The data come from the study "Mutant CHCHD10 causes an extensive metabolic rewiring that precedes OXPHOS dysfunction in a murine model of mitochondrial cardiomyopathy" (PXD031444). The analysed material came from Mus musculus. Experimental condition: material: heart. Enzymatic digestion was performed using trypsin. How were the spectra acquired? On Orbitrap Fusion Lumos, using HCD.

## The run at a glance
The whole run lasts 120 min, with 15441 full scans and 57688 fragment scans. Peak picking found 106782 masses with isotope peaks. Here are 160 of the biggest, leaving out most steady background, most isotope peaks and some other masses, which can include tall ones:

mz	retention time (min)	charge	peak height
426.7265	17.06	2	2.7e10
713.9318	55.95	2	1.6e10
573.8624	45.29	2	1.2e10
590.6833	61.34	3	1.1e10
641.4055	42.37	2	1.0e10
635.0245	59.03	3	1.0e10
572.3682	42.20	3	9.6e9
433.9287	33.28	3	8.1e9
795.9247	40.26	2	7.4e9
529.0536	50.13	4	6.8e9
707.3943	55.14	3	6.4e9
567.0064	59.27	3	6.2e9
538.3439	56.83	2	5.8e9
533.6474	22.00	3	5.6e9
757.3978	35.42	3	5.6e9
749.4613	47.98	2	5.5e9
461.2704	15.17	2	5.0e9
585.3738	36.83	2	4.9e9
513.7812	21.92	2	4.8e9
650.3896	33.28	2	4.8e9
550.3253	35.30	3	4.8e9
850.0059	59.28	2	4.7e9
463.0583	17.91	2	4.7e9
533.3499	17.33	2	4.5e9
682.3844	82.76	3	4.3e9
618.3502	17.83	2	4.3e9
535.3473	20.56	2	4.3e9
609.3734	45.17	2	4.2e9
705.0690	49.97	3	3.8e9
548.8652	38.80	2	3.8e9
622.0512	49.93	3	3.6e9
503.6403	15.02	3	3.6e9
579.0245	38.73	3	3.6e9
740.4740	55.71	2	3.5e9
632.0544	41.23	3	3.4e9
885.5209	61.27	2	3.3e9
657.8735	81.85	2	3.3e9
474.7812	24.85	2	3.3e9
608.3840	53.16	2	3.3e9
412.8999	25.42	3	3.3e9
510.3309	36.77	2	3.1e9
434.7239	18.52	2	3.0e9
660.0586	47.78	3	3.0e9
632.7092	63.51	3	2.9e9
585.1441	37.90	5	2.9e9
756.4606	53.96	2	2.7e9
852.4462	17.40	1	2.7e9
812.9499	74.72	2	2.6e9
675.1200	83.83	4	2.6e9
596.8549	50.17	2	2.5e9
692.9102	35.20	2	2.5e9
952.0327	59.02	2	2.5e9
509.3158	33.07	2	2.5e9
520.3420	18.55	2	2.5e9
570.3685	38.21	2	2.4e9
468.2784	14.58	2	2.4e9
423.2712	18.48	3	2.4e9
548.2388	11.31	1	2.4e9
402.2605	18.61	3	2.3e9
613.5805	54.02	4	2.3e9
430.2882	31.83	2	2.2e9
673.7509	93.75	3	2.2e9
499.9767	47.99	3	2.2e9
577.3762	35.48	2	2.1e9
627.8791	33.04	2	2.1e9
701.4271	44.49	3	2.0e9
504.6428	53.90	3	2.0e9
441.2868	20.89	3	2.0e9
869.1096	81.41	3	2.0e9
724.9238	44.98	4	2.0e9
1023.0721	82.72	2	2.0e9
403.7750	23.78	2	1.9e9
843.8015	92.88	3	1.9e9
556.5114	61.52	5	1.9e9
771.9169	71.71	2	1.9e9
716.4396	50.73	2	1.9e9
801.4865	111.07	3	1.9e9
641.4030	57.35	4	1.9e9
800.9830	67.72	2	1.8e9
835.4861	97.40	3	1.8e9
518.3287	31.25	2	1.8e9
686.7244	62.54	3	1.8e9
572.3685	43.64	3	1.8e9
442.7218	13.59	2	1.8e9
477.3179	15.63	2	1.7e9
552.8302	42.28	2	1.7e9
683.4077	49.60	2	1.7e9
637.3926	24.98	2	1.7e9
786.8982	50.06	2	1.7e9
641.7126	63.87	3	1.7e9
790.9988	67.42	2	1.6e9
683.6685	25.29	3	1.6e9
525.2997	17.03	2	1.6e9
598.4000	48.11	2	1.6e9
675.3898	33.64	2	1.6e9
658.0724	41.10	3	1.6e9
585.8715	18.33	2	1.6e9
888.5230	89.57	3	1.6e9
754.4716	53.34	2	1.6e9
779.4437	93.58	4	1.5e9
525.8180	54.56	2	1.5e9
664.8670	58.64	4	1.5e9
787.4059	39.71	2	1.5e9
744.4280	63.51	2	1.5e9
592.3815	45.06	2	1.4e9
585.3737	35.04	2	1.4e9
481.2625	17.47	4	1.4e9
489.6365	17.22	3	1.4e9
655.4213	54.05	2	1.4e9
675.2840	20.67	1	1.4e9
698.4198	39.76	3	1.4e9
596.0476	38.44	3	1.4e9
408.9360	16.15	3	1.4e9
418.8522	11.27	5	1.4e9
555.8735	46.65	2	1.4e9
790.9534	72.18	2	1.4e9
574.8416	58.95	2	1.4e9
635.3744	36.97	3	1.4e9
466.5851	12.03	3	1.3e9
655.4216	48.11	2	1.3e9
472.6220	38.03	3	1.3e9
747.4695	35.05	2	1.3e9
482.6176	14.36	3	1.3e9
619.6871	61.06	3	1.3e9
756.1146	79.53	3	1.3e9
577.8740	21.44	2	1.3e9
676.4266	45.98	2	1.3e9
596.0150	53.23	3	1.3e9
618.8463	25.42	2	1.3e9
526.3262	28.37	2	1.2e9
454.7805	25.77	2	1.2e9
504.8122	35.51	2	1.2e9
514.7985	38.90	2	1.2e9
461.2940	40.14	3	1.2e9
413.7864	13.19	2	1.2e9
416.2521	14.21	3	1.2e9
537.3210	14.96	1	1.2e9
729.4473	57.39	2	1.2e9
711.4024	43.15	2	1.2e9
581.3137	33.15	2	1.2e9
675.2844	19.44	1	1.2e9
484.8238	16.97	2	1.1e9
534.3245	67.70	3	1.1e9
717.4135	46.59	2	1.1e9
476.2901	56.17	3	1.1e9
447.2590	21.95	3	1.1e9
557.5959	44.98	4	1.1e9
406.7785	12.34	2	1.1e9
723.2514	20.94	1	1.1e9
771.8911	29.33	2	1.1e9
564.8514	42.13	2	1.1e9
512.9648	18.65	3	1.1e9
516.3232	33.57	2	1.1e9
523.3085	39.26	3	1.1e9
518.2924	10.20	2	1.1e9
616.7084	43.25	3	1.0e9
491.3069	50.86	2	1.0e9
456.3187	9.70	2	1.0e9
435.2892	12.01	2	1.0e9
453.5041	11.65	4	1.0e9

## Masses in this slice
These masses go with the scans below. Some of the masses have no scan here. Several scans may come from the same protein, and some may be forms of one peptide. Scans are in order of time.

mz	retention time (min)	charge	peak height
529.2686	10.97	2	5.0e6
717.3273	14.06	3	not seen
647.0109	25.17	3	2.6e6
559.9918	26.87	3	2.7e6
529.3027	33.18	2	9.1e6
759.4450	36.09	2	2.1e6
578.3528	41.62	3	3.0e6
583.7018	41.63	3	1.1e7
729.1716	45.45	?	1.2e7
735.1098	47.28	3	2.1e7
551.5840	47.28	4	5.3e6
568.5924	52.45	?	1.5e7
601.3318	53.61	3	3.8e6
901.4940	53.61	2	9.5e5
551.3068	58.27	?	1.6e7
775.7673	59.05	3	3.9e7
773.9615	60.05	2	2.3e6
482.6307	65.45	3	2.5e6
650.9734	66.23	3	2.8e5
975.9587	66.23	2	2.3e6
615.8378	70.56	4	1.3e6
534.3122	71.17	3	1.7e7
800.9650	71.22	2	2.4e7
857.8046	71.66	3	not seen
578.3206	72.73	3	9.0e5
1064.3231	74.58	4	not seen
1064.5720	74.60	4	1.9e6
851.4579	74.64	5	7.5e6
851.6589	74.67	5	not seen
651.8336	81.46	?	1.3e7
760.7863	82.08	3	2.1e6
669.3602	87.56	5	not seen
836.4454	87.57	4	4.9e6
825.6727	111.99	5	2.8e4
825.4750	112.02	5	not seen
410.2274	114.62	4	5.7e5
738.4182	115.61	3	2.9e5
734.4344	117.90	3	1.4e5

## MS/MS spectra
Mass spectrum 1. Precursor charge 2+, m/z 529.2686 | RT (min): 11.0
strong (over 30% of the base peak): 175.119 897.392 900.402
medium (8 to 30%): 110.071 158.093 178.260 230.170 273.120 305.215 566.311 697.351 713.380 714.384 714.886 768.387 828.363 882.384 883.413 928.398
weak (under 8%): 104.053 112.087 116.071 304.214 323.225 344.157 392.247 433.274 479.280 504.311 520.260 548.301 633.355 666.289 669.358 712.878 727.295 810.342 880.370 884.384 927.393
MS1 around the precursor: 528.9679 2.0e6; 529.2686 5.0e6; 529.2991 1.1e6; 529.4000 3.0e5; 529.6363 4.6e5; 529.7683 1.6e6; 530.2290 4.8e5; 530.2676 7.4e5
Candidate: (tmtpro)-SSSMADR
Probability: 99%
Peak annotations: 104.053 = Imm-M | 112.087 = Imm-R-NH3 | 158.093 = y1-NH3 | 175.119 = y1 | 273.120 = y2-NH3 | 305.215 = cleaved tag | 344.157 = y3-NH3 | 392.247 = b1 | 479.280 = b2 | 520.260 = parent-H2O^2 | 548.301 = b3-H2O | 566.311 = b3 | 666.289 = y6 | 669.358 = a4 | 697.351 = b4 | 768.387 = b5 | 883.413 = b6

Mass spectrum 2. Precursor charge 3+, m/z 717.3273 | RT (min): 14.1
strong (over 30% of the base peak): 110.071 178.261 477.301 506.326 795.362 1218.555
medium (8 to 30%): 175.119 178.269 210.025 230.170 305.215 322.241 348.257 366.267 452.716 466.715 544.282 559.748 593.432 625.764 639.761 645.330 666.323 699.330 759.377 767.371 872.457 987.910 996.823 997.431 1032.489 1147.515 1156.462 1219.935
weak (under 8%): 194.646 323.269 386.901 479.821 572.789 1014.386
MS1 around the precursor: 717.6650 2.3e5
Candidate: (tmtpro)-GGC(cam)SEHADC(cam)LNTGPNTR
Probability: 99%
Peak annotations: 110.071 = Imm-H | 175.119 = y1 | 305.215 = cleaved tag | 466.715 = b6^2 | 544.282 = y5 | 559.748 = b8^2 | 639.761 = b9^2 | 645.330 = y6 | 666.323 = b4 | 759.377 = y7 | 767.371 = a5 | 795.362 = b5 | 872.457 = y8 | 1032.489 = y9 | 1147.515 = y10 | 1218.555 = y11

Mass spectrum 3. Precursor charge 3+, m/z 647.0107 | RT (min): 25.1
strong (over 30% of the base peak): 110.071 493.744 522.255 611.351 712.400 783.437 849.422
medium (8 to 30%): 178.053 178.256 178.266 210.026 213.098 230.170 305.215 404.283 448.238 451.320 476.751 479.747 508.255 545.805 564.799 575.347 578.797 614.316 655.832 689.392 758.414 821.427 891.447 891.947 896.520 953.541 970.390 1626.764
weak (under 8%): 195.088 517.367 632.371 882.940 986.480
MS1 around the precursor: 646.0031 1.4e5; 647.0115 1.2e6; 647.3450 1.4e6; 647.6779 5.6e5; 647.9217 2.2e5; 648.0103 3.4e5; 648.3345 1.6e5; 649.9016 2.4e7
Candidate: (tmtpro)-VGNGGC(cam)HGLATC(cam)K(tmtpro)
Probability: 99%
Peak annotations: 110.071 = Imm-H | 195.088 = int. HG | 305.215 = cleaved tag | 404.283 = b1 | 451.320 = y1 | 493.744 = b7^2 | 522.255 = b8^2 | 545.805 = y7^2 | 575.347 = b3 | 578.797 = b9^2 | 611.351 = y2 | 614.316 = b10^2 | 632.371 = b4 | 655.832 = b11-H2O^2 | 689.392 = b5 | 712.400 = y3 | 783.437 = y4 | 821.427 = a6 | 849.422 = b6 | 896.520 = y5 | 953.541 = y6 | 986.480 = b7

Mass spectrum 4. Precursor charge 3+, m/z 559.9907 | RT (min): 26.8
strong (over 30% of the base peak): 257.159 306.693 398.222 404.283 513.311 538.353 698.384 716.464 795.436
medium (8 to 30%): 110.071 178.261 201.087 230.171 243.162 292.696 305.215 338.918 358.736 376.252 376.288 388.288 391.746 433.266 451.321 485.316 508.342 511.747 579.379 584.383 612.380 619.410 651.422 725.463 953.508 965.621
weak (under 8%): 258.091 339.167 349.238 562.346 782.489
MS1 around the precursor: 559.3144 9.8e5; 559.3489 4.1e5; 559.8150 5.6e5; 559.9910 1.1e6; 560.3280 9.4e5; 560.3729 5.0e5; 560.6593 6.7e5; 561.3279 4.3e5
Candidate: (tmtpro)-AHVIGTPC(cam)SK(tmtpro)
Probability: 99%
Peak annotations: 110.071 = Imm-H | 257.159 = b2^2 | 258.091 = int. PC(cam) | 305.215 = cleaved tag | 306.693 = b3^2 | 376.252 = b1 | 391.746 = b5^2 | 398.222 = y4^2 | 433.266 = b6-H2O^2 | 451.321 = y1 | 485.316 = a2 | 513.311 = b2 | 538.353 = y2 | 584.383 = a3 | 612.380 = b3 | 698.384 = y3 | 725.463 = b4 | 782.489 = b5 | 795.436 = y4 | 953.508 = y6

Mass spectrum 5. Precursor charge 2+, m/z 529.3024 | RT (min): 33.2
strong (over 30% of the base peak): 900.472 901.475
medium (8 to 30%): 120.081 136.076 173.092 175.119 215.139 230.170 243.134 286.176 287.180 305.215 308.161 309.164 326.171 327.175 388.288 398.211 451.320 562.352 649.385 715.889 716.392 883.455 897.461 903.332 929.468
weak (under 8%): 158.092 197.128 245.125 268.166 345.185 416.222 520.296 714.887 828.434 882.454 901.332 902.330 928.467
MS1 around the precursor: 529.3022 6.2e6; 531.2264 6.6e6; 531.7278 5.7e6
Candidate: (tmtpro)-SGLSFSR
Probability: 90%
Peak annotations: 120.081 = Imm-F | 158.092 = y1-NH3 | 175.119 = y1 | 245.125 = y2-NH3 | 305.215 = cleaved tag | 520.296 = parent-H2O^2 | 562.352 = b3 | 649.385 = b4

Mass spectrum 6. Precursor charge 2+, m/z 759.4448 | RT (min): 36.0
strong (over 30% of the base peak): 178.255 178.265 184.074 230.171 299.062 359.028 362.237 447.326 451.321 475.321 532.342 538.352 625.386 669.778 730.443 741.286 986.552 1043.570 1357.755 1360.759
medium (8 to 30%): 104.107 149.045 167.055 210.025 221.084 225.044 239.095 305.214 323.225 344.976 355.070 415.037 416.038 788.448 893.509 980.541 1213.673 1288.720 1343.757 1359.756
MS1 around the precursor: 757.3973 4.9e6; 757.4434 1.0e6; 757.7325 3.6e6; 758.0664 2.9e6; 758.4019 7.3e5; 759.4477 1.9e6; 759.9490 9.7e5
Candidate: (tmtpro)-GIGPTYSSK(tmtpro)
Probability: 99%
Peak annotations: 305.214 = cleaved tag | 362.237 = b1 | 447.326 = a2 | 451.321 = y1 | 475.321 = b2 | 532.342 = b3 | 538.352 = y2 | 625.386 = y3 | 730.443 = b5 | 788.448 = y4 | 893.509 = b6 | 980.541 = b7 | 986.552 = y6 | 1043.570 = y7

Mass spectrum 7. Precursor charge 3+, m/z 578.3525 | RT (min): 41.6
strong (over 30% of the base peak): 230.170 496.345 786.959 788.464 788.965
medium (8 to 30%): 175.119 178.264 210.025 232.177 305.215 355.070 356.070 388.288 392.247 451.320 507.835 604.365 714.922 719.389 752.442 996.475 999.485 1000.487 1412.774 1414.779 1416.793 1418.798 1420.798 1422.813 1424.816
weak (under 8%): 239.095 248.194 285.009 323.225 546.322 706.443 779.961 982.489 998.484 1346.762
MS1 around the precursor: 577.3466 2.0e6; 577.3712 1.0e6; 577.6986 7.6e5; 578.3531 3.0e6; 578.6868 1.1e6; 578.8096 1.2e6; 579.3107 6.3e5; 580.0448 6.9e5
Candidate: (tmtpro)-GLEDMK(tmtpro)K(tmtpro)
Probability: 90%
Peak annotations: 305.215 = cleaved tag | 451.320 = y1 | 507.835 = y3^2 | 604.365 = b3 | 719.389 = b4

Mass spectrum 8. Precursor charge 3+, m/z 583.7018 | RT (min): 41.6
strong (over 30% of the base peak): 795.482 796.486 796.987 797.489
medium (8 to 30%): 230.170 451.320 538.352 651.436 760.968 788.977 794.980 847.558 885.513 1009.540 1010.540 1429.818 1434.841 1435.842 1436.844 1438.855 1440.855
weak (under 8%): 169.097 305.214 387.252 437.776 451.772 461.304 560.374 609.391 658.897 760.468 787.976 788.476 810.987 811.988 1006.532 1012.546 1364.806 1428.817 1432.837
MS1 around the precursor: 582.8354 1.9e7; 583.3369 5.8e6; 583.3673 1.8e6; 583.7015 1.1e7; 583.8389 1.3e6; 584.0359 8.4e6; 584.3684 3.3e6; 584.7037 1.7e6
Candidate: (tmtpro)-GVVGREPVLSK(tmtpro)
Probability: 99%
Peak annotations: 305.214 = cleaved tag | 387.252 = b5^2 | 451.320 = y1 | 451.772 = b6^2 | 461.304 = b2 | 538.352 = y2 | 560.374 = b3 | 651.436 = y3 | 847.558 = y5 | 885.513 = b6-NH3

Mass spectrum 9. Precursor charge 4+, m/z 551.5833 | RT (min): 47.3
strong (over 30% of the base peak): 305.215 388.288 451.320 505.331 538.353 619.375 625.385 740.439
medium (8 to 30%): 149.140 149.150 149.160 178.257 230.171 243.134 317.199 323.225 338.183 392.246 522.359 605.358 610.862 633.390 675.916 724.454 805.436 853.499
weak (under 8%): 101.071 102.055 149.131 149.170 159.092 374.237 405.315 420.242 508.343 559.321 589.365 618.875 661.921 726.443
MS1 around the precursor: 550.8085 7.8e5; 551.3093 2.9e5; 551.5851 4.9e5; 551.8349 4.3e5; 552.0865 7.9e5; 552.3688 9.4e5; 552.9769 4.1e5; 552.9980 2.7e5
Candidate: (tmtpro)-SLQGDK(tmtpro)LEVSSK(tmtpro)
Probability: 99%
Peak annotations: 101.071 = Imm-Q | 102.055 = Imm-E | 243.134 = int. LE | 305.215 = cleaved tag | 392.246 = b1 | 451.320 = y1 | 505.331 = b2 | 538.353 = y2 | 605.358 = int. GDK(tmtpro) | 610.862 = b6-NH3^2 | 619.375 = b6^2 | 625.385 = y3 | 633.390 = b3 | 675.916 = b7^2 | 724.454 = y4 | 740.439 = b8^2 | 805.436 = b5 | 853.499 = y5

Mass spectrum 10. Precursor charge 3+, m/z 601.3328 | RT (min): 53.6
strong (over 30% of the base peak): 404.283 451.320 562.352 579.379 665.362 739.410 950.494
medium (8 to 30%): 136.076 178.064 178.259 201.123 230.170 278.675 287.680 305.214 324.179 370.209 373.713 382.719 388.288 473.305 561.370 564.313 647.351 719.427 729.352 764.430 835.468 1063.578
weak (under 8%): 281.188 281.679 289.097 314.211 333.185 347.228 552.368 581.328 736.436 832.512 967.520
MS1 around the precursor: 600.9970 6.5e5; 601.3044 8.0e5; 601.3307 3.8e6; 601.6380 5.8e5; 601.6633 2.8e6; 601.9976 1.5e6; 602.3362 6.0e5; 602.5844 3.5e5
Candidate: (tmtpro)-VC(cam)TVADLC(cam)QK(tmtpro)
Probability: 99%
Peak annotations: 201.123 = int. TV | 281.679 = y2-NH3^2 | 289.097 = int. C(cam)Q | 305.214 = cleaved tag | 370.209 = y3^2 | 404.283 = b1 | 451.320 = y1 | 561.370 = y2-H2O | 562.352 = y2-NH3 | 564.313 = b2 | 579.379 = y2 | 647.351 = b3-H2O | 665.362 = b3 | 736.436 = a4 | 739.410 = y3 | 764.430 = b4 | 835.468 = b5 | 950.494 = b6 | 967.520 = y5 | 1063.578 = b7

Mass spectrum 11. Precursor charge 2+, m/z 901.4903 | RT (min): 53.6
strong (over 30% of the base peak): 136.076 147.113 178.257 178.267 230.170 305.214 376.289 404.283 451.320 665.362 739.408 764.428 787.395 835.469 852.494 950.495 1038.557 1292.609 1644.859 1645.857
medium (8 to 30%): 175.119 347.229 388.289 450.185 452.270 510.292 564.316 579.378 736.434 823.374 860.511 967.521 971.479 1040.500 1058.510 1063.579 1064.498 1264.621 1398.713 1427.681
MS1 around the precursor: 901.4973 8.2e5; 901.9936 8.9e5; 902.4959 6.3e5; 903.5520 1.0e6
The same neutral mass as scan 10, at another charge and at about the same time. The peaks in common include scan 10's b4, b5, b6, b7, y1, y2, y3 and y5.
Candidate: (tmtpro)-VC(cam)TVADLC(cam)QK(tmtpro)
Probability: 90%
Peak annotations: 305.214 = cleaved tag | 376.289 = a1 | 404.283 = b1 | 451.320 = y1 | 564.316 = b2 | 579.378 = y2 | 665.362 = b3 | 736.434 = a4 | 739.408 = y3 | 764.428 = b4 | 835.469 = b5 | 852.494 = y4 | 950.495 = b6 | 967.521 = y5 | 1038.557 = y6 | 1063.579 = b7 | 1398.713 = y9

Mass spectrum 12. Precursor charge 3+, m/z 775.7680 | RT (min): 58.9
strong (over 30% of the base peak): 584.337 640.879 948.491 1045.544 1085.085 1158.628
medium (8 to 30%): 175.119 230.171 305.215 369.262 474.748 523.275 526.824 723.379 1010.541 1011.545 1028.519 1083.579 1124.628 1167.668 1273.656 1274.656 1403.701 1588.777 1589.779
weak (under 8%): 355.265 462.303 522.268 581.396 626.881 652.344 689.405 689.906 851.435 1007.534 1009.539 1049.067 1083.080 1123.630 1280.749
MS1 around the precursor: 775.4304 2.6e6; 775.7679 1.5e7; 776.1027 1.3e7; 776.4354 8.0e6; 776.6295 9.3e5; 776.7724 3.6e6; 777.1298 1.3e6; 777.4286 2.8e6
Candidate: (tmtpro)-K(tmtpro)WEDLPPQAQSYVR
Probability: 99%
Peak annotations: 175.119 = y1 | 305.215 = cleaved tag | 369.262 = b1^2 | 462.303 = b2^2 | 474.748 = y8^2 | 522.268 = int. PPQAQ | 523.275 = y9^2 | 526.824 = b3^2 | 584.337 = b4^2 | 640.879 = b5^2 | 652.344 = y5 | 689.405 = b6^2 | 689.906 = b6^2 13C | 723.379 = y6 | 851.435 = y7 | 948.491 = y8 | 1028.519 = y9-NH3 | 1045.544 = y9 | 1158.628 = y10 | 1167.668 = b4 | 1273.656 = y11 | 1274.656 = y11 13C | 1280.749 = b5 | 1588.777 = y13 | 1589.779 = y13 13C

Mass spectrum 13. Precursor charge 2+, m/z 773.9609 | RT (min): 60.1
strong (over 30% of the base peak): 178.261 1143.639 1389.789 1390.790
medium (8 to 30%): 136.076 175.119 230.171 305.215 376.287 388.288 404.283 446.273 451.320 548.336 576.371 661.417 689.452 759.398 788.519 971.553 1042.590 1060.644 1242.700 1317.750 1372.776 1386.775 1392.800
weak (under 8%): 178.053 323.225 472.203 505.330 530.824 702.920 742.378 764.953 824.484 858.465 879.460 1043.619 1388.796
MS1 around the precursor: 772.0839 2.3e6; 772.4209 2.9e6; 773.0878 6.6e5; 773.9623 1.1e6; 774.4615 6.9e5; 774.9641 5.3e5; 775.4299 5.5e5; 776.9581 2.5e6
Candidate: (tmtpro)-VTALVPSESAIR
Probability: 99%
Peak annotations: 175.119 = y1 | 305.215 = cleaved tag | 376.287 = a1 | 404.283 = b1 | 446.273 = y4 | 472.203 = int. PSESA | 505.330 = b2 | 576.371 = b3 | 689.452 = b4 | 742.378 = y7-NH3 | 759.398 = y7 | 764.953 = parent-H2O^2 | 788.519 = b5 | 858.465 = y8 | 971.553 = y9 | 1042.590 = y10 | 1143.639 = y11

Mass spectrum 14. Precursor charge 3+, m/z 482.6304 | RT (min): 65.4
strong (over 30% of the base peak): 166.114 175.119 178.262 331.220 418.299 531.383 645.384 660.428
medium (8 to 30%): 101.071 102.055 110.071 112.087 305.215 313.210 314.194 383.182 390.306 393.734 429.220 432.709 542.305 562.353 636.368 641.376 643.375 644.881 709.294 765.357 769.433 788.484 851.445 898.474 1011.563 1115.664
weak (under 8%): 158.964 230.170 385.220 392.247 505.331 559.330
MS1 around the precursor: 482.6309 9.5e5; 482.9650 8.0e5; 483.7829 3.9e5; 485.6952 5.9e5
Candidate: (tmtpro)-IIEQVLDRR
Probability: 99%
Peak annotations: 101.071 = Imm-Q | 102.055 = Imm-E | 112.087 = Imm-R-NH3 | 166.114 = y2^2 | 175.119 = y1 | 305.215 = cleaved tag | 313.210 = y2-H2O | 314.194 = y2-NH3 | 331.220 = y2 | 385.220 = y6-NH3^2 | 390.306 = a1 | 393.734 = y6^2 | 418.299 = b1 | 429.220 = y3-NH3 | 531.383 = b2 | 542.305 = y4-NH3 | 559.330 = y4 | 641.376 = y5-NH3 | 660.428 = b3 | 769.433 = y6-NH3 | 788.484 = b4 | 898.474 = y7-NH3 | 1011.563 = y8-NH3 | 1115.664 = b7

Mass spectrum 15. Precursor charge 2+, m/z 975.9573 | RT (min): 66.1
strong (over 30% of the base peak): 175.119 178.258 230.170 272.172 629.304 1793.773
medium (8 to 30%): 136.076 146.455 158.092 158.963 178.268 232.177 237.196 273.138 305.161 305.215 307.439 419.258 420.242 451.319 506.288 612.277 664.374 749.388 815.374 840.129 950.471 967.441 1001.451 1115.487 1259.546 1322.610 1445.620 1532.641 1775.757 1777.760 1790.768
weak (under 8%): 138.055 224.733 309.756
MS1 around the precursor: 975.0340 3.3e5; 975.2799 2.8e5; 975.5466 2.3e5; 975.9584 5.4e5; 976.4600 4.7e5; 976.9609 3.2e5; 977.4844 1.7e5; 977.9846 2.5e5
Candidate: (tmtpro)-NSWGSNWGESGYFR
Probability: 99%
Peak annotations: 136.076 = Imm-Y | 158.092 = y1-NH3 | 175.119 = y1 | 305.161 = y2-NH3 | 305.215 = cleaved tag | 419.258 = b1 | 506.288 = b2 | 612.277 = y5-NH3 | 629.304 = y5 | 664.374 = a3 | 749.388 = b4 | 815.374 = y7 | 950.471 = b6 | 967.441 = parent-NH3^2 | 1001.451 = y8 | 1115.487 = y9 | 1259.546 = y11 | 1322.610 = b9 | 1445.620 = y12 | 1532.641 = y13

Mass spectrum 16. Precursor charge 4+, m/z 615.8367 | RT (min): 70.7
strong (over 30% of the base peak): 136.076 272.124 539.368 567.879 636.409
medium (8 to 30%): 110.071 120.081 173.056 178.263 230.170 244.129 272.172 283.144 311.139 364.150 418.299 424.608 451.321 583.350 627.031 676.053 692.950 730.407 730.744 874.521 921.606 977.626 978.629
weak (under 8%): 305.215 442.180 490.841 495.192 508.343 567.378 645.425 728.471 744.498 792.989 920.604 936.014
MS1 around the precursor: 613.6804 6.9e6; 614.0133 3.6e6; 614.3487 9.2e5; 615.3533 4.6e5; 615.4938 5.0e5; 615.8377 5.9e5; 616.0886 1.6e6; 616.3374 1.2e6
Candidate: DGVYFMYEALHGPPK(tmtpro)K(tmtpro)
Probability: 99%
Peak annotations: 110.071 = Imm-H | 120.081 = Imm-F | 136.076 = Imm-Y | 173.056 = b2 | 244.129 = a3 | 272.124 = b3 | 283.144 = int. YF-CO | 305.215 = cleaved tag | 311.139 = int. YF | 364.150 = int. YEA | 424.608 = y6^3 | 442.180 = int. YFM | 451.321 = y1 | 490.841 = y3^2 | 495.192 = int. MYEA | 539.368 = y4^2 | 567.879 = y5^2 | 583.350 = y10^3 | 627.031 = y11^3 | 636.409 = y6^2 | 676.053 = y12^3 | 692.950 = y7^2 | 728.471 = y8^2 | 730.407 = y13^3 | 730.744 = y13^3 13C | 792.989 = y9^2 | 874.521 = y10^2

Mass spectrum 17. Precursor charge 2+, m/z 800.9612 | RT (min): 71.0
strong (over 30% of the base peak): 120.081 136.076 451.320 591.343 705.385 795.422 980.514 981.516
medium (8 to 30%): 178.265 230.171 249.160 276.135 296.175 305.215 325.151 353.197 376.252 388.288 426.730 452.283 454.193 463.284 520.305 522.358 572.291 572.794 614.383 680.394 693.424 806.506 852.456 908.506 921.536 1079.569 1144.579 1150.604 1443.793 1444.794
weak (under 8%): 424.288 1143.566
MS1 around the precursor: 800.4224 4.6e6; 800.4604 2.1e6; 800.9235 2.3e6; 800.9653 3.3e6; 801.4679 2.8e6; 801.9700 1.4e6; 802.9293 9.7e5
Candidate: (tmtpro)-FLDDLGNAK(tmtpro)
Probability: 99%
Peak annotations: 120.081 = Imm-F | 305.215 = cleaved tag | 424.288 = a1 | 451.320 = y1 | 452.283 = b1 | 522.358 = y2 | 680.394 = b3 | 693.424 = y4 | 795.422 = b4 | 806.506 = y5 | 908.506 = b5 | 921.536 = y6 | 1079.569 = b7 | 1150.604 = b8

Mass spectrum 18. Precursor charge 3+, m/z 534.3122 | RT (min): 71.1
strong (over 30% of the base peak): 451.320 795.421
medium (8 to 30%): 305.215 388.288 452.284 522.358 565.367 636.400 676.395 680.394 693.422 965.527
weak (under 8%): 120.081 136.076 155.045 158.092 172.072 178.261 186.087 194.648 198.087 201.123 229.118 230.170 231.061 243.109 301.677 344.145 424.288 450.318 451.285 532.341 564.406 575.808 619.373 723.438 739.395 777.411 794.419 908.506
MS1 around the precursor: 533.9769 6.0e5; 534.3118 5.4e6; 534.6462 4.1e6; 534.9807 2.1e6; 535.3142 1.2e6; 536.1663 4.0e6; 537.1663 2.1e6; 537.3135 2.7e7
The same neutral mass as scan 17, at another charge and at about the same time. The peaks in common include scan 17's b1, b3, b4, b5, y1, y2 and y4.
Candidate: (tmtpro)-FLDDLGNAK(tmtpro)
Probability: 99%
Peak annotations: 120.081 = Imm-F | 158.092 = int. NA-CO | 172.072 = int. GN | 186.087 = int. NA | 201.123 = int. LD-CO | 229.118 = int. LD | 231.061 = int. DD | 243.109 = int. GNA | 305.215 = cleaved tag | 344.145 = int. LDD | 424.288 = a1 | 451.320 = y1 | 452.284 = b1 | 522.358 = y2 | 565.367 = b2 | 619.373 = y3-NH3 | 636.400 = y3 | 676.395 = y4-NH3 | 680.394 = b3 | 693.422 = y4 | 777.411 = b4-H2O | 795.421 = b4 | 908.506 = b5 | 965.527 = b6

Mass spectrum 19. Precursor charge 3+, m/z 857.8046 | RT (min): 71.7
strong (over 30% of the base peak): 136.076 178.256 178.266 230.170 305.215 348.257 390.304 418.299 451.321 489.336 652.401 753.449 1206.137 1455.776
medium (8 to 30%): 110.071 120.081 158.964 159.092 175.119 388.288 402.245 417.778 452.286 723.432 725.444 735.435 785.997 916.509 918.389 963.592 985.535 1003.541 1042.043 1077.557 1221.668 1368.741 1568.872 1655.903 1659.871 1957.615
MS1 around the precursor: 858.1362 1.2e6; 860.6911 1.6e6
Candidate: (tmtpro)-IAYTYSISFEEEK(tmtpro)NIR
Probability: 99%
Peak annotations: 120.081 = Imm-F | 136.076 = Imm-Y | 175.119 = y1 | 305.215 = cleaved tag | 390.304 = a1 | 402.245 = y3 | 417.778 = y4^2 | 418.299 = b1 | 489.336 = b2 | 652.401 = b3 | 735.435 = b4-H2O | 753.449 = b4 | 916.509 = b5 | 963.592 = y5 | 985.535 = b6-H2O | 1003.541 = b6 | 1042.043 = y14^2 | 1077.557 = y15^2 | 1221.668 = y7 | 1368.741 = y8 | 1455.776 = y9 | 1568.872 = y10 | 1655.903 = y11

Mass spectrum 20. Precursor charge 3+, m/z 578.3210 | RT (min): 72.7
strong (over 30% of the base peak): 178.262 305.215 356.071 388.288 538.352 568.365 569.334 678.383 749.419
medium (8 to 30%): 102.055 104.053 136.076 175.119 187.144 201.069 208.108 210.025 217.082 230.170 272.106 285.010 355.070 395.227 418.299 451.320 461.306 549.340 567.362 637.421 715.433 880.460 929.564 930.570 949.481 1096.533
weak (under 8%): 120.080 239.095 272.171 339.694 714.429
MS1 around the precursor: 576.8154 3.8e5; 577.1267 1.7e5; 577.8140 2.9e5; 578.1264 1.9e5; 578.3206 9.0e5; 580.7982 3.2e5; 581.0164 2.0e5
Candidate: (tmtpro)-LMEAMSEVK(tmtpro)S
Probability: 99%
Peak annotations: 102.055 = Imm-E | 104.053 = Imm-M | 217.082 = int. SE | 305.215 = cleaved tag | 418.299 = b1 | 538.352 = y2 | 549.340 = b2 | 637.421 = y3 | 678.383 = b3 | 749.419 = b4 | 880.460 = b5 | 949.481 = b6-H2O | 1096.533 = b7

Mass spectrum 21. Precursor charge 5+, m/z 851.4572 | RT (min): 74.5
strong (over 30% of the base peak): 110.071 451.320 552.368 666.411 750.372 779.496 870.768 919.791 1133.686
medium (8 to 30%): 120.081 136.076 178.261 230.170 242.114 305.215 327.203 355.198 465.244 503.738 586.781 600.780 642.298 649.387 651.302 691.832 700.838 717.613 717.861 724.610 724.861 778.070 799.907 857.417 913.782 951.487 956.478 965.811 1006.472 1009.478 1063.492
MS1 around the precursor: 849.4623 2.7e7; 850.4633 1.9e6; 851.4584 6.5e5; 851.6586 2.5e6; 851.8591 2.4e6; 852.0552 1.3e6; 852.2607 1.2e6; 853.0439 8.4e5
Candidate: (tmtpro)-C(cam)QGGNNAGHTVVVDGK(tmtpro)EYDFHLLPSGIINTK(tmtpro)
Probability: 99%
Peak annotations: 110.071 = Imm-H | 120.081 = Imm-F | 136.076 = Imm-Y | 242.114 = int. PSG | 305.215 = cleaved tag | 355.198 = int. LPSG | 451.320 = y1 | 465.244 = b1 | 552.368 = y2 | 600.780 = b9^2 | 642.298 = b10-H2O^2 | 649.387 = y3-NH3 | 651.302 = b10^2 | 666.411 = y3 | 691.832 = b11-H2O^2 | 700.838 = b11^2 | 750.372 = b12^2 | 778.070 = b17^3 | 779.496 = y4 | 799.907 = b13^2 | 857.417 = b14^2 | 870.768 = b19^3 | 919.791 = b20^3 | 1006.472 = b7 | 1063.492 = b8 | 1133.686 = y8

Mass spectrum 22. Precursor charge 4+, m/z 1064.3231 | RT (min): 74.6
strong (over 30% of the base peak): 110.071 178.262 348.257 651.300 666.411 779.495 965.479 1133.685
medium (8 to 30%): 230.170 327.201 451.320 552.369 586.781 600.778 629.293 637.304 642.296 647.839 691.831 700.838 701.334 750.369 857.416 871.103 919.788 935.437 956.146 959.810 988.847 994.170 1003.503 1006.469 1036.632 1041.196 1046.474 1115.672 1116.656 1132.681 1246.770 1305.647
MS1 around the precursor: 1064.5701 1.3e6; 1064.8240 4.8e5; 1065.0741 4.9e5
Candidate: (tmtpro)-C(cam)QGGNNAGHTVVVDGK(tmtpro)EYDFHLLPSGIINTK(tmtpro) isolated at M+1
Probability: 99%
Peak annotations: 110.071 = Imm-H | 451.320 = y1 | 552.369 = y2 | 600.778 = b9^2 | 642.296 = b10-H2O^2 | 651.300 = b10^2 | 666.411 = y3 | 691.831 = b11-H2O^2 | 700.838 = b11^2 | 701.334 = b11^2 13C | 750.369 = b12^2 | 779.495 = y4 | 857.416 = b14^2 | 919.788 = b20^3 | 935.437 = b6 | 965.479 = b21^3 | 1006.469 = b7 | 1036.632 = y7 | 1046.474 = b8-NH3 | 1115.672 = y8-H2O | 1116.656 = y8-NH3 | 1133.685 = y8 | 1246.770 = y9 | 1305.647 = b19^2

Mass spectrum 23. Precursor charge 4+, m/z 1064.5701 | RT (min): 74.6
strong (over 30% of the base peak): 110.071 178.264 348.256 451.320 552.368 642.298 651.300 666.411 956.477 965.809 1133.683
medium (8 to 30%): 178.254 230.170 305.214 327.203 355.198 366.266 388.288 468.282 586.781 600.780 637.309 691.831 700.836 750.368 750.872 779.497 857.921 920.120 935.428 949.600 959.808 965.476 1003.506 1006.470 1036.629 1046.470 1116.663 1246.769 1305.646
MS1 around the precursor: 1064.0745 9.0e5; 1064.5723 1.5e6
Candidate: (tmtpro)-C(cam)QGGNNAGHTVVVDGK(tmtpro)EYDFHLLPSGIINTK(tmtpro) isolated at M+2
Probability: 99%
Peak annotations: 110.071 = Imm-H | 305.214 = cleaved tag | 355.198 = int. LPSG | 451.320 = y1 | 468.282 = int. PSGII | 552.368 = y2 | 600.780 = b9^2 | 642.298 = b10-H2O^2 | 651.300 = b10^2 | 666.411 = y3 | 691.831 = b11-H2O^2 | 700.836 = b11^2 | 750.368 = b12^2 | 750.872 = b12^2 13C | 779.497 = y4 | 935.428 = b6 | 949.600 = y6 | 965.476 = b21^3 | 965.809 = b21^3 13C | 1006.470 = b7 | 1036.629 = y7 | 1046.470 = b8-NH3 | 1116.663 = y8-NH3 | 1133.683 = y8 | 1246.769 = y9 | 1305.646 = b19^2

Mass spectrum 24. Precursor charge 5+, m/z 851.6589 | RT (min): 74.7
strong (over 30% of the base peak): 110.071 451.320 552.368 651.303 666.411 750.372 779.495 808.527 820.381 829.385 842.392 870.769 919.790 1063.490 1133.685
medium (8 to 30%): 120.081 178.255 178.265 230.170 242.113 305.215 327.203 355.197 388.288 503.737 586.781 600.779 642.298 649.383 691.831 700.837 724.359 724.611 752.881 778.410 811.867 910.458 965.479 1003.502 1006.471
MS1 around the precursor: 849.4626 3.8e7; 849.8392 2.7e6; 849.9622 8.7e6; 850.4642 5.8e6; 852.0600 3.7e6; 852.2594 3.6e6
Candidate: (tmtpro)-C(cam)QGGNNAGHTVVVDGK(tmtpro)EYDFHLLPSGIINTK(tmtpro) isolated at M+1
Probability: 90%
Peak annotations: 110.071 = Imm-H | 120.081 = Imm-F | 242.113 = int. PSG | 305.215 = cleaved tag | 355.197 = int. LPSG | 451.320 = y1 | 552.368 = y2 | 600.779 = b9^2 | 642.298 = b10-H2O^2 | 649.383 = y3-NH3 | 651.303 = b10^2 | 666.411 = y3 | 691.831 = b11-H2O^2 | 700.837 = b11^2 | 750.372 = b12^2 | 779.495 = y4 | 870.769 = b19^3 | 919.790 = b20^3 | 965.479 = b21^3 | 1006.471 = b7 | 1063.490 = b8 | 1133.685 = y8

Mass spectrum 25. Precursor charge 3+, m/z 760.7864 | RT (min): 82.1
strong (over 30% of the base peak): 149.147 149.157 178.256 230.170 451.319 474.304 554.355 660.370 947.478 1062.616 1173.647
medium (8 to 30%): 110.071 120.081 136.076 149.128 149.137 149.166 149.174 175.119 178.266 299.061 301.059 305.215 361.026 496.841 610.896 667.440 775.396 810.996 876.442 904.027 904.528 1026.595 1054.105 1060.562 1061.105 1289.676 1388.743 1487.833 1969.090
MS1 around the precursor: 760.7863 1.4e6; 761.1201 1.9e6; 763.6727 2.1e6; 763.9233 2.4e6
Candidate: (tmtpro)-GK(tmtpro)VVDLLATDADIVSR
Probability: 99%
Peak annotations: 175.119 = y1 | 305.215 = cleaved tag | 474.304 = y4 | 496.841 = b4^2 | 554.355 = b5^2 | 610.896 = b6^2 | 660.370 = y6 | 667.440 = b7^2 | 775.396 = y7 | 810.996 = b10^2 | 876.442 = y8 | 904.027 = b12^2 | 904.528 = b12^2 13C | 947.478 = y9 | 1060.562 = y10 | 1173.647 = y11

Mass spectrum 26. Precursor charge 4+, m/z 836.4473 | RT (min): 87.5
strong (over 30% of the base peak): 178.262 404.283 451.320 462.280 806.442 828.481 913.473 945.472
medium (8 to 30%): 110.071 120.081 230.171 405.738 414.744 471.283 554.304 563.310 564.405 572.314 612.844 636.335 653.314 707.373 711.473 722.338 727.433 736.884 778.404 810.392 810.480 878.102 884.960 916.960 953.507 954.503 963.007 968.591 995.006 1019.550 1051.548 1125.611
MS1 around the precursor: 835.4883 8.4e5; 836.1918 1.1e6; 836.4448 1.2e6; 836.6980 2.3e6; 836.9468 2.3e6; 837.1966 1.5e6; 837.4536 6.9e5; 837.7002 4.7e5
Candidate: (tmtpro)-EAMAVFMEHSFK(tmtpro)DENQQFLK(tmtpro) isolated at M+1
Probability: 85%
Alternatives: something unlisted - 15%
Peak annotations: 110.071 = Imm-H | 120.081 = Imm-F | 451.320 = y1 | 564.405 = y2 | 636.335 = b3 | 707.373 = b4 | 711.473 = y3 | 806.442 = b5 | 953.507 = b6 | 954.503 = b6 13C

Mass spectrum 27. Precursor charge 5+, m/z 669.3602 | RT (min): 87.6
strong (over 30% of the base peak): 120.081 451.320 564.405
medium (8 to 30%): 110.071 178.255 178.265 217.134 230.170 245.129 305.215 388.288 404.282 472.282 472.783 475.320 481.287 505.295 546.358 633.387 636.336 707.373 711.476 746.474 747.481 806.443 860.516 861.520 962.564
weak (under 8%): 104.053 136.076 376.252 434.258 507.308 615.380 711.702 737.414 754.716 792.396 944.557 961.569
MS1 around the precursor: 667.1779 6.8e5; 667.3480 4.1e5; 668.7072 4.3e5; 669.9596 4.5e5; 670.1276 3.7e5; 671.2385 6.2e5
Candidate: (tmtpro)-EAMAVFMEHSFK(tmtpro)DENQQFLK(tmtpro) isolated at M+1
Probability: 85%
Alternatives: something unlisted - 15%
Peak annotations: 104.053 = Imm-M | 110.071 = Imm-H | 120.081 = Imm-F | 305.215 = cleaved tag | 434.258 = b1 | 451.320 = y1 | 505.295 = b2 | 564.405 = y2 | 636.336 = b3 | 707.373 = b4 | 711.476 = y3 | 792.396 = b15^3 | 806.443 = b5

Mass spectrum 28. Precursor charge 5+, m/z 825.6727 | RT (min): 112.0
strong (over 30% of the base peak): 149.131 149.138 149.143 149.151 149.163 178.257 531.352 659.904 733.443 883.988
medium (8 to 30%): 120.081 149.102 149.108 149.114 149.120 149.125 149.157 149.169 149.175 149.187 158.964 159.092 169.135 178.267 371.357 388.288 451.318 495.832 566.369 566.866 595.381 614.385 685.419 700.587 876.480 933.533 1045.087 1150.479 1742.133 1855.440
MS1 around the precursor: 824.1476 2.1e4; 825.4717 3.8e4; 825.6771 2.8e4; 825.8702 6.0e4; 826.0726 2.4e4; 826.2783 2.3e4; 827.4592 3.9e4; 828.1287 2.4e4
Candidate: (tmtpro)-GK(tmtpro)PVAAGEFWDVVAITAADEK(tmtpro)QELAYK(tmtpro) isolated at M+1
Probability: 85%
Alternatives: something unlisted - 15%
Peak annotations: 120.081 = Imm-F | 159.092 = Imm-W | 451.318 = y1 | 495.832 = b4^2 | 531.352 = b5^2 | 566.866 = b6^2 | 595.381 = b7^2 | 614.385 = y2 | 659.904 = b8^2 | 685.419 = y3 | 733.443 = b9^2 | 883.988 = b11^2 | 933.533 = b12^2

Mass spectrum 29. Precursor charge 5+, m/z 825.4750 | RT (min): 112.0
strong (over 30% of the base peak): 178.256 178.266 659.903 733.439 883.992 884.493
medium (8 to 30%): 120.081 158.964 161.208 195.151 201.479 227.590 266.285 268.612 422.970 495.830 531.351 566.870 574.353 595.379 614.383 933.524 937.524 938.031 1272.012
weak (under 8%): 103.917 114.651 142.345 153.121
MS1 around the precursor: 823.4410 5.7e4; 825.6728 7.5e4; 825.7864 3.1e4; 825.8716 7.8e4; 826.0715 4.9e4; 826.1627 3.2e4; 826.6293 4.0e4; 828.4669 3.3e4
Candidate: (tmtpro)-GK(tmtpro)PVAAGEFWDVVAITAADEK(tmtpro)QELAYK(tmtpro)
Probability: 90%
Peak annotations: 120.081 = Imm-F | 495.830 = b4^2 | 531.351 = b5^2 | 566.870 = b6^2 | 595.379 = b7^2 | 614.383 = y2 | 659.903 = b8^2 | 733.439 = b9^2 | 883.992 = b11^2 | 884.493 = b11^2 13C | 933.524 = b12^2 | 937.524 = y11^2 | 938.031 = y11^2 13C

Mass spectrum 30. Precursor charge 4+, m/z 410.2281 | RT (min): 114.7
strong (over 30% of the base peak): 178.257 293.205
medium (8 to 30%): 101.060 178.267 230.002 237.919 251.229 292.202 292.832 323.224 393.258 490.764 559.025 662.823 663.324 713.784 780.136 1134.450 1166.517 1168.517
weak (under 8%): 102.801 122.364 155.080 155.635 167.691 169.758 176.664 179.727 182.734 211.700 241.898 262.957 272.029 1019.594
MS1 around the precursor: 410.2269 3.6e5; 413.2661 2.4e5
Candidate: no reliable match

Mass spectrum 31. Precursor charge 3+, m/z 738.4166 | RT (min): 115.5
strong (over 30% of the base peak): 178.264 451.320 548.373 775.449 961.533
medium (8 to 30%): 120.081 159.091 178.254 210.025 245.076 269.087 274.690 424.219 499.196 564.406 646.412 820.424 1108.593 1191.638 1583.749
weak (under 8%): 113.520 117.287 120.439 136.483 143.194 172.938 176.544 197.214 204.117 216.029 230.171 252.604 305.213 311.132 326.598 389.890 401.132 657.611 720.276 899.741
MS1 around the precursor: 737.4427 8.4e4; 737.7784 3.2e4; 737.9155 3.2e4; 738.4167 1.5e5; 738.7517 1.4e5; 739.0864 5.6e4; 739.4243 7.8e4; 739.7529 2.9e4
Candidate: (tmtpro)-LLDEWFTLDEVPK(tmtpro)
Probability: 90%
Peak annotations: 120.081 = Imm-F | 159.091 = Imm-W | 245.076 = int. DE | 274.690 = y2^2 | 305.213 = cleaved tag | 451.320 = y1 | 548.373 = y2 | 646.412 = b3 | 775.449 = b4 | 961.533 = b5 | 1108.593 = b6 | 1191.638 = b7-H2O

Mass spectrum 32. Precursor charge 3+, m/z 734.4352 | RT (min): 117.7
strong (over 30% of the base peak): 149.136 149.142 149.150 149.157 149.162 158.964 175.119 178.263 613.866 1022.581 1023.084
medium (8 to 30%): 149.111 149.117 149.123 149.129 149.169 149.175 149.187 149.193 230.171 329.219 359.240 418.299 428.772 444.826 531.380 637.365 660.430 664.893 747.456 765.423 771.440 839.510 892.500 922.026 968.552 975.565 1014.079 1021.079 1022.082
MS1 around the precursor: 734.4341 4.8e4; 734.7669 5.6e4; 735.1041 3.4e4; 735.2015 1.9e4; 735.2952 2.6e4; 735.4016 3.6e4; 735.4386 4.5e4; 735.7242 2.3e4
Candidate: (tmtpro)-LLESLDQLELRVEALR
Probability: 99%
Peak annotations: 175.119 = y1 | 359.240 = y3 | 418.299 = b1 | 428.772 = y7^2 | 531.380 = b2 | 613.866 = y10^2 | 660.430 = b3 | 747.456 = b4 | 771.440 = y13^2 | 839.510 = y7-NH3 | 892.500 = y15^2 | 922.026 = b13^2 | 968.552 = y8-NH3 | 975.565 = b6 | 1014.079 = b15^2

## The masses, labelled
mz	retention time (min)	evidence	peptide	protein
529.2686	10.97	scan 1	(tmtpro)-SSSMADR	Bag2
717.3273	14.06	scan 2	(tmtpro)-GGC(cam)SEHADC(cam)LNTGPNTR	Stab1
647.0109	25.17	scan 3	(tmtpro)-VGNGGC(cam)HGLATC(cam)K(tmtpro)	Stab1
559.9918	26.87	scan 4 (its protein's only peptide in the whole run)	(tmtpro)-AHVIGTPC(cam)SK(tmtpro)	Omg (rests on one peptide)
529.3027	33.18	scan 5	(tmtpro)-SGLSFSR	Stab1
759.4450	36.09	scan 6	(tmtpro)-GIGPTYSSK(tmtpro)	Adss1
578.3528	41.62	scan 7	(tmtpro)-GLEDMK(tmtpro)K(tmtpro)	Tcerg1
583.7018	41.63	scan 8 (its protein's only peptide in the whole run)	(tmtpro)-GVVGREPVLSK(tmtpro)	Poldip2 (rests on one peptide)
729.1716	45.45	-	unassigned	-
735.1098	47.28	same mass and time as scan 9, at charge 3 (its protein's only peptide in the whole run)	(tmtpro)-SLQGDK(tmtpro)LEVSSK(tmtpro)	Tgfbi (rests on one peptide)
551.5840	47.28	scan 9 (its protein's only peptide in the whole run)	(tmtpro)-SLQGDK(tmtpro)LEVSSK(tmtpro)	Tgfbi (rests on one peptide)
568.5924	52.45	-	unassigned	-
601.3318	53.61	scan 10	(tmtpro)-VC(cam)TVADLC(cam)QK(tmtpro)	Stab1
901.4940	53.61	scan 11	(tmtpro)-VC(cam)TVADLC(cam)QK(tmtpro)	Stab1
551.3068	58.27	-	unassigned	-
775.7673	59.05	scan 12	(tmtpro)-K(tmtpro)WEDLPPQAQSYVR	Adss1
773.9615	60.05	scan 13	(tmtpro)-VTALVPSESAIR	Stab1
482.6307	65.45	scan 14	(tmtpro)-IIEQVLDRR	Vps33b
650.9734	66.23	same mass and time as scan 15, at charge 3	(tmtpro)-NSWGSNWGESGYFR	Ctsc
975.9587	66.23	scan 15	(tmtpro)-NSWGSNWGESGYFR	Ctsc
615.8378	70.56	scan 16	DGVYFMYEALHGPPK(tmtpro)K(tmtpro)	Adss1
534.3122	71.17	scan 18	(tmtpro)-FLDDLGNAK(tmtpro)	Bag2
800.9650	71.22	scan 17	(tmtpro)-FLDDLGNAK(tmtpro)	Bag2
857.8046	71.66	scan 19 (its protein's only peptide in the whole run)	(tmtpro)-IAYTYSISFEEEK(tmtpro)NIR	Tm9sf2 (rests on one peptide)
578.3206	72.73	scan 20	(tmtpro)-LMEAMSEVK(tmtpro)S	Vps33b
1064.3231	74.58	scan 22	(tmtpro)-C(cam)QGGNNAGHTVVVDGK(tmtpro)EYDFHLLPSGIINTK(tmtpro) isolated at M+1	Adss1
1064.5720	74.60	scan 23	(tmtpro)-C(cam)QGGNNAGHTVVVDGK(tmtpro)EYDFHLLPSGIINTK(tmtpro) isolated at M+2	Adss1
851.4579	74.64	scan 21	(tmtpro)-C(cam)QGGNNAGHTVVVDGK(tmtpro)EYDFHLLPSGIINTK(tmtpro)	Adss1
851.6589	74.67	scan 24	(tmtpro)-C(cam)QGGNNAGHTVVVDGK(tmtpro)EYDFHLLPSGIINTK(tmtpro) isolated at M+1	Adss1
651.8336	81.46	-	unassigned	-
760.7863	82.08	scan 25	(tmtpro)-GK(tmtpro)VVDLLATDADIVSR	Adss1
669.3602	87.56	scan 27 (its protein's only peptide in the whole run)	(tmtpro)-EAMAVFMEHSFK(tmtpro)DENQQFLK(tmtpro) isolated at M+1	Gbp6 (or a close relative) (rests on one peptide)
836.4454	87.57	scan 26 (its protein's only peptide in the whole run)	(tmtpro)-EAMAVFMEHSFK(tmtpro)DENQQFLK(tmtpro) isolated at M+1	Gbp6 (or a close relative) (rests on one peptide)
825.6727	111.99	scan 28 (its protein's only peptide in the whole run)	(tmtpro)-GK(tmtpro)PVAAGEFWDVVAITAADEK(tmtpro)QELAYK(tmtpro) isolated at M+1	Fpgt (rests on one peptide)
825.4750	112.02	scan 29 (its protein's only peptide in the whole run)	(tmtpro)-GK(tmtpro)PVAAGEFWDVVAITAADEK(tmtpro)QELAYK(tmtpro)	Fpgt (rests on one peptide)
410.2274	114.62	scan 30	unassigned	-
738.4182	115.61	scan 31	(tmtpro)-LLDEWFTLDEVPK(tmtpro)	Esyt2
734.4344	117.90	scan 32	(tmtpro)-LLESLDQLELRVEALR	Bag2

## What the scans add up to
- Scans 1, 17, 18 and 32: 3 peptides of BAG family molecular chaperone regulator 2 (Bag2, Q91YN9). These scans cover residues 18-24, 28-43 and 124-132 of its 210 residues.
- Scans 2, 3, 5, 10, 11 and 13: 5 peptides of Stabilin-1 (Stab1, Q8R4Y4). These scans cover residues 954-966, 1022-1033, 1300-1306, 2088-2097 and 2142-2158 of its 2571 residues.
- Scans 6, 12, 16, 21, 22, 23, 24 and 25: 5 peptides of Adenylosuccinate synthetase isozyme 1 (Adss1, P28650). These scans cover residues 47-93, 166-174, 234-249 and 418-431 of its 457 residues.
- Scans 14 and 20: 2 peptides of Vacuolar protein sorting-associated protein 33B (Vps33b, P59016). These scans cover residues 524-532 and 608-617 of its 617 residues.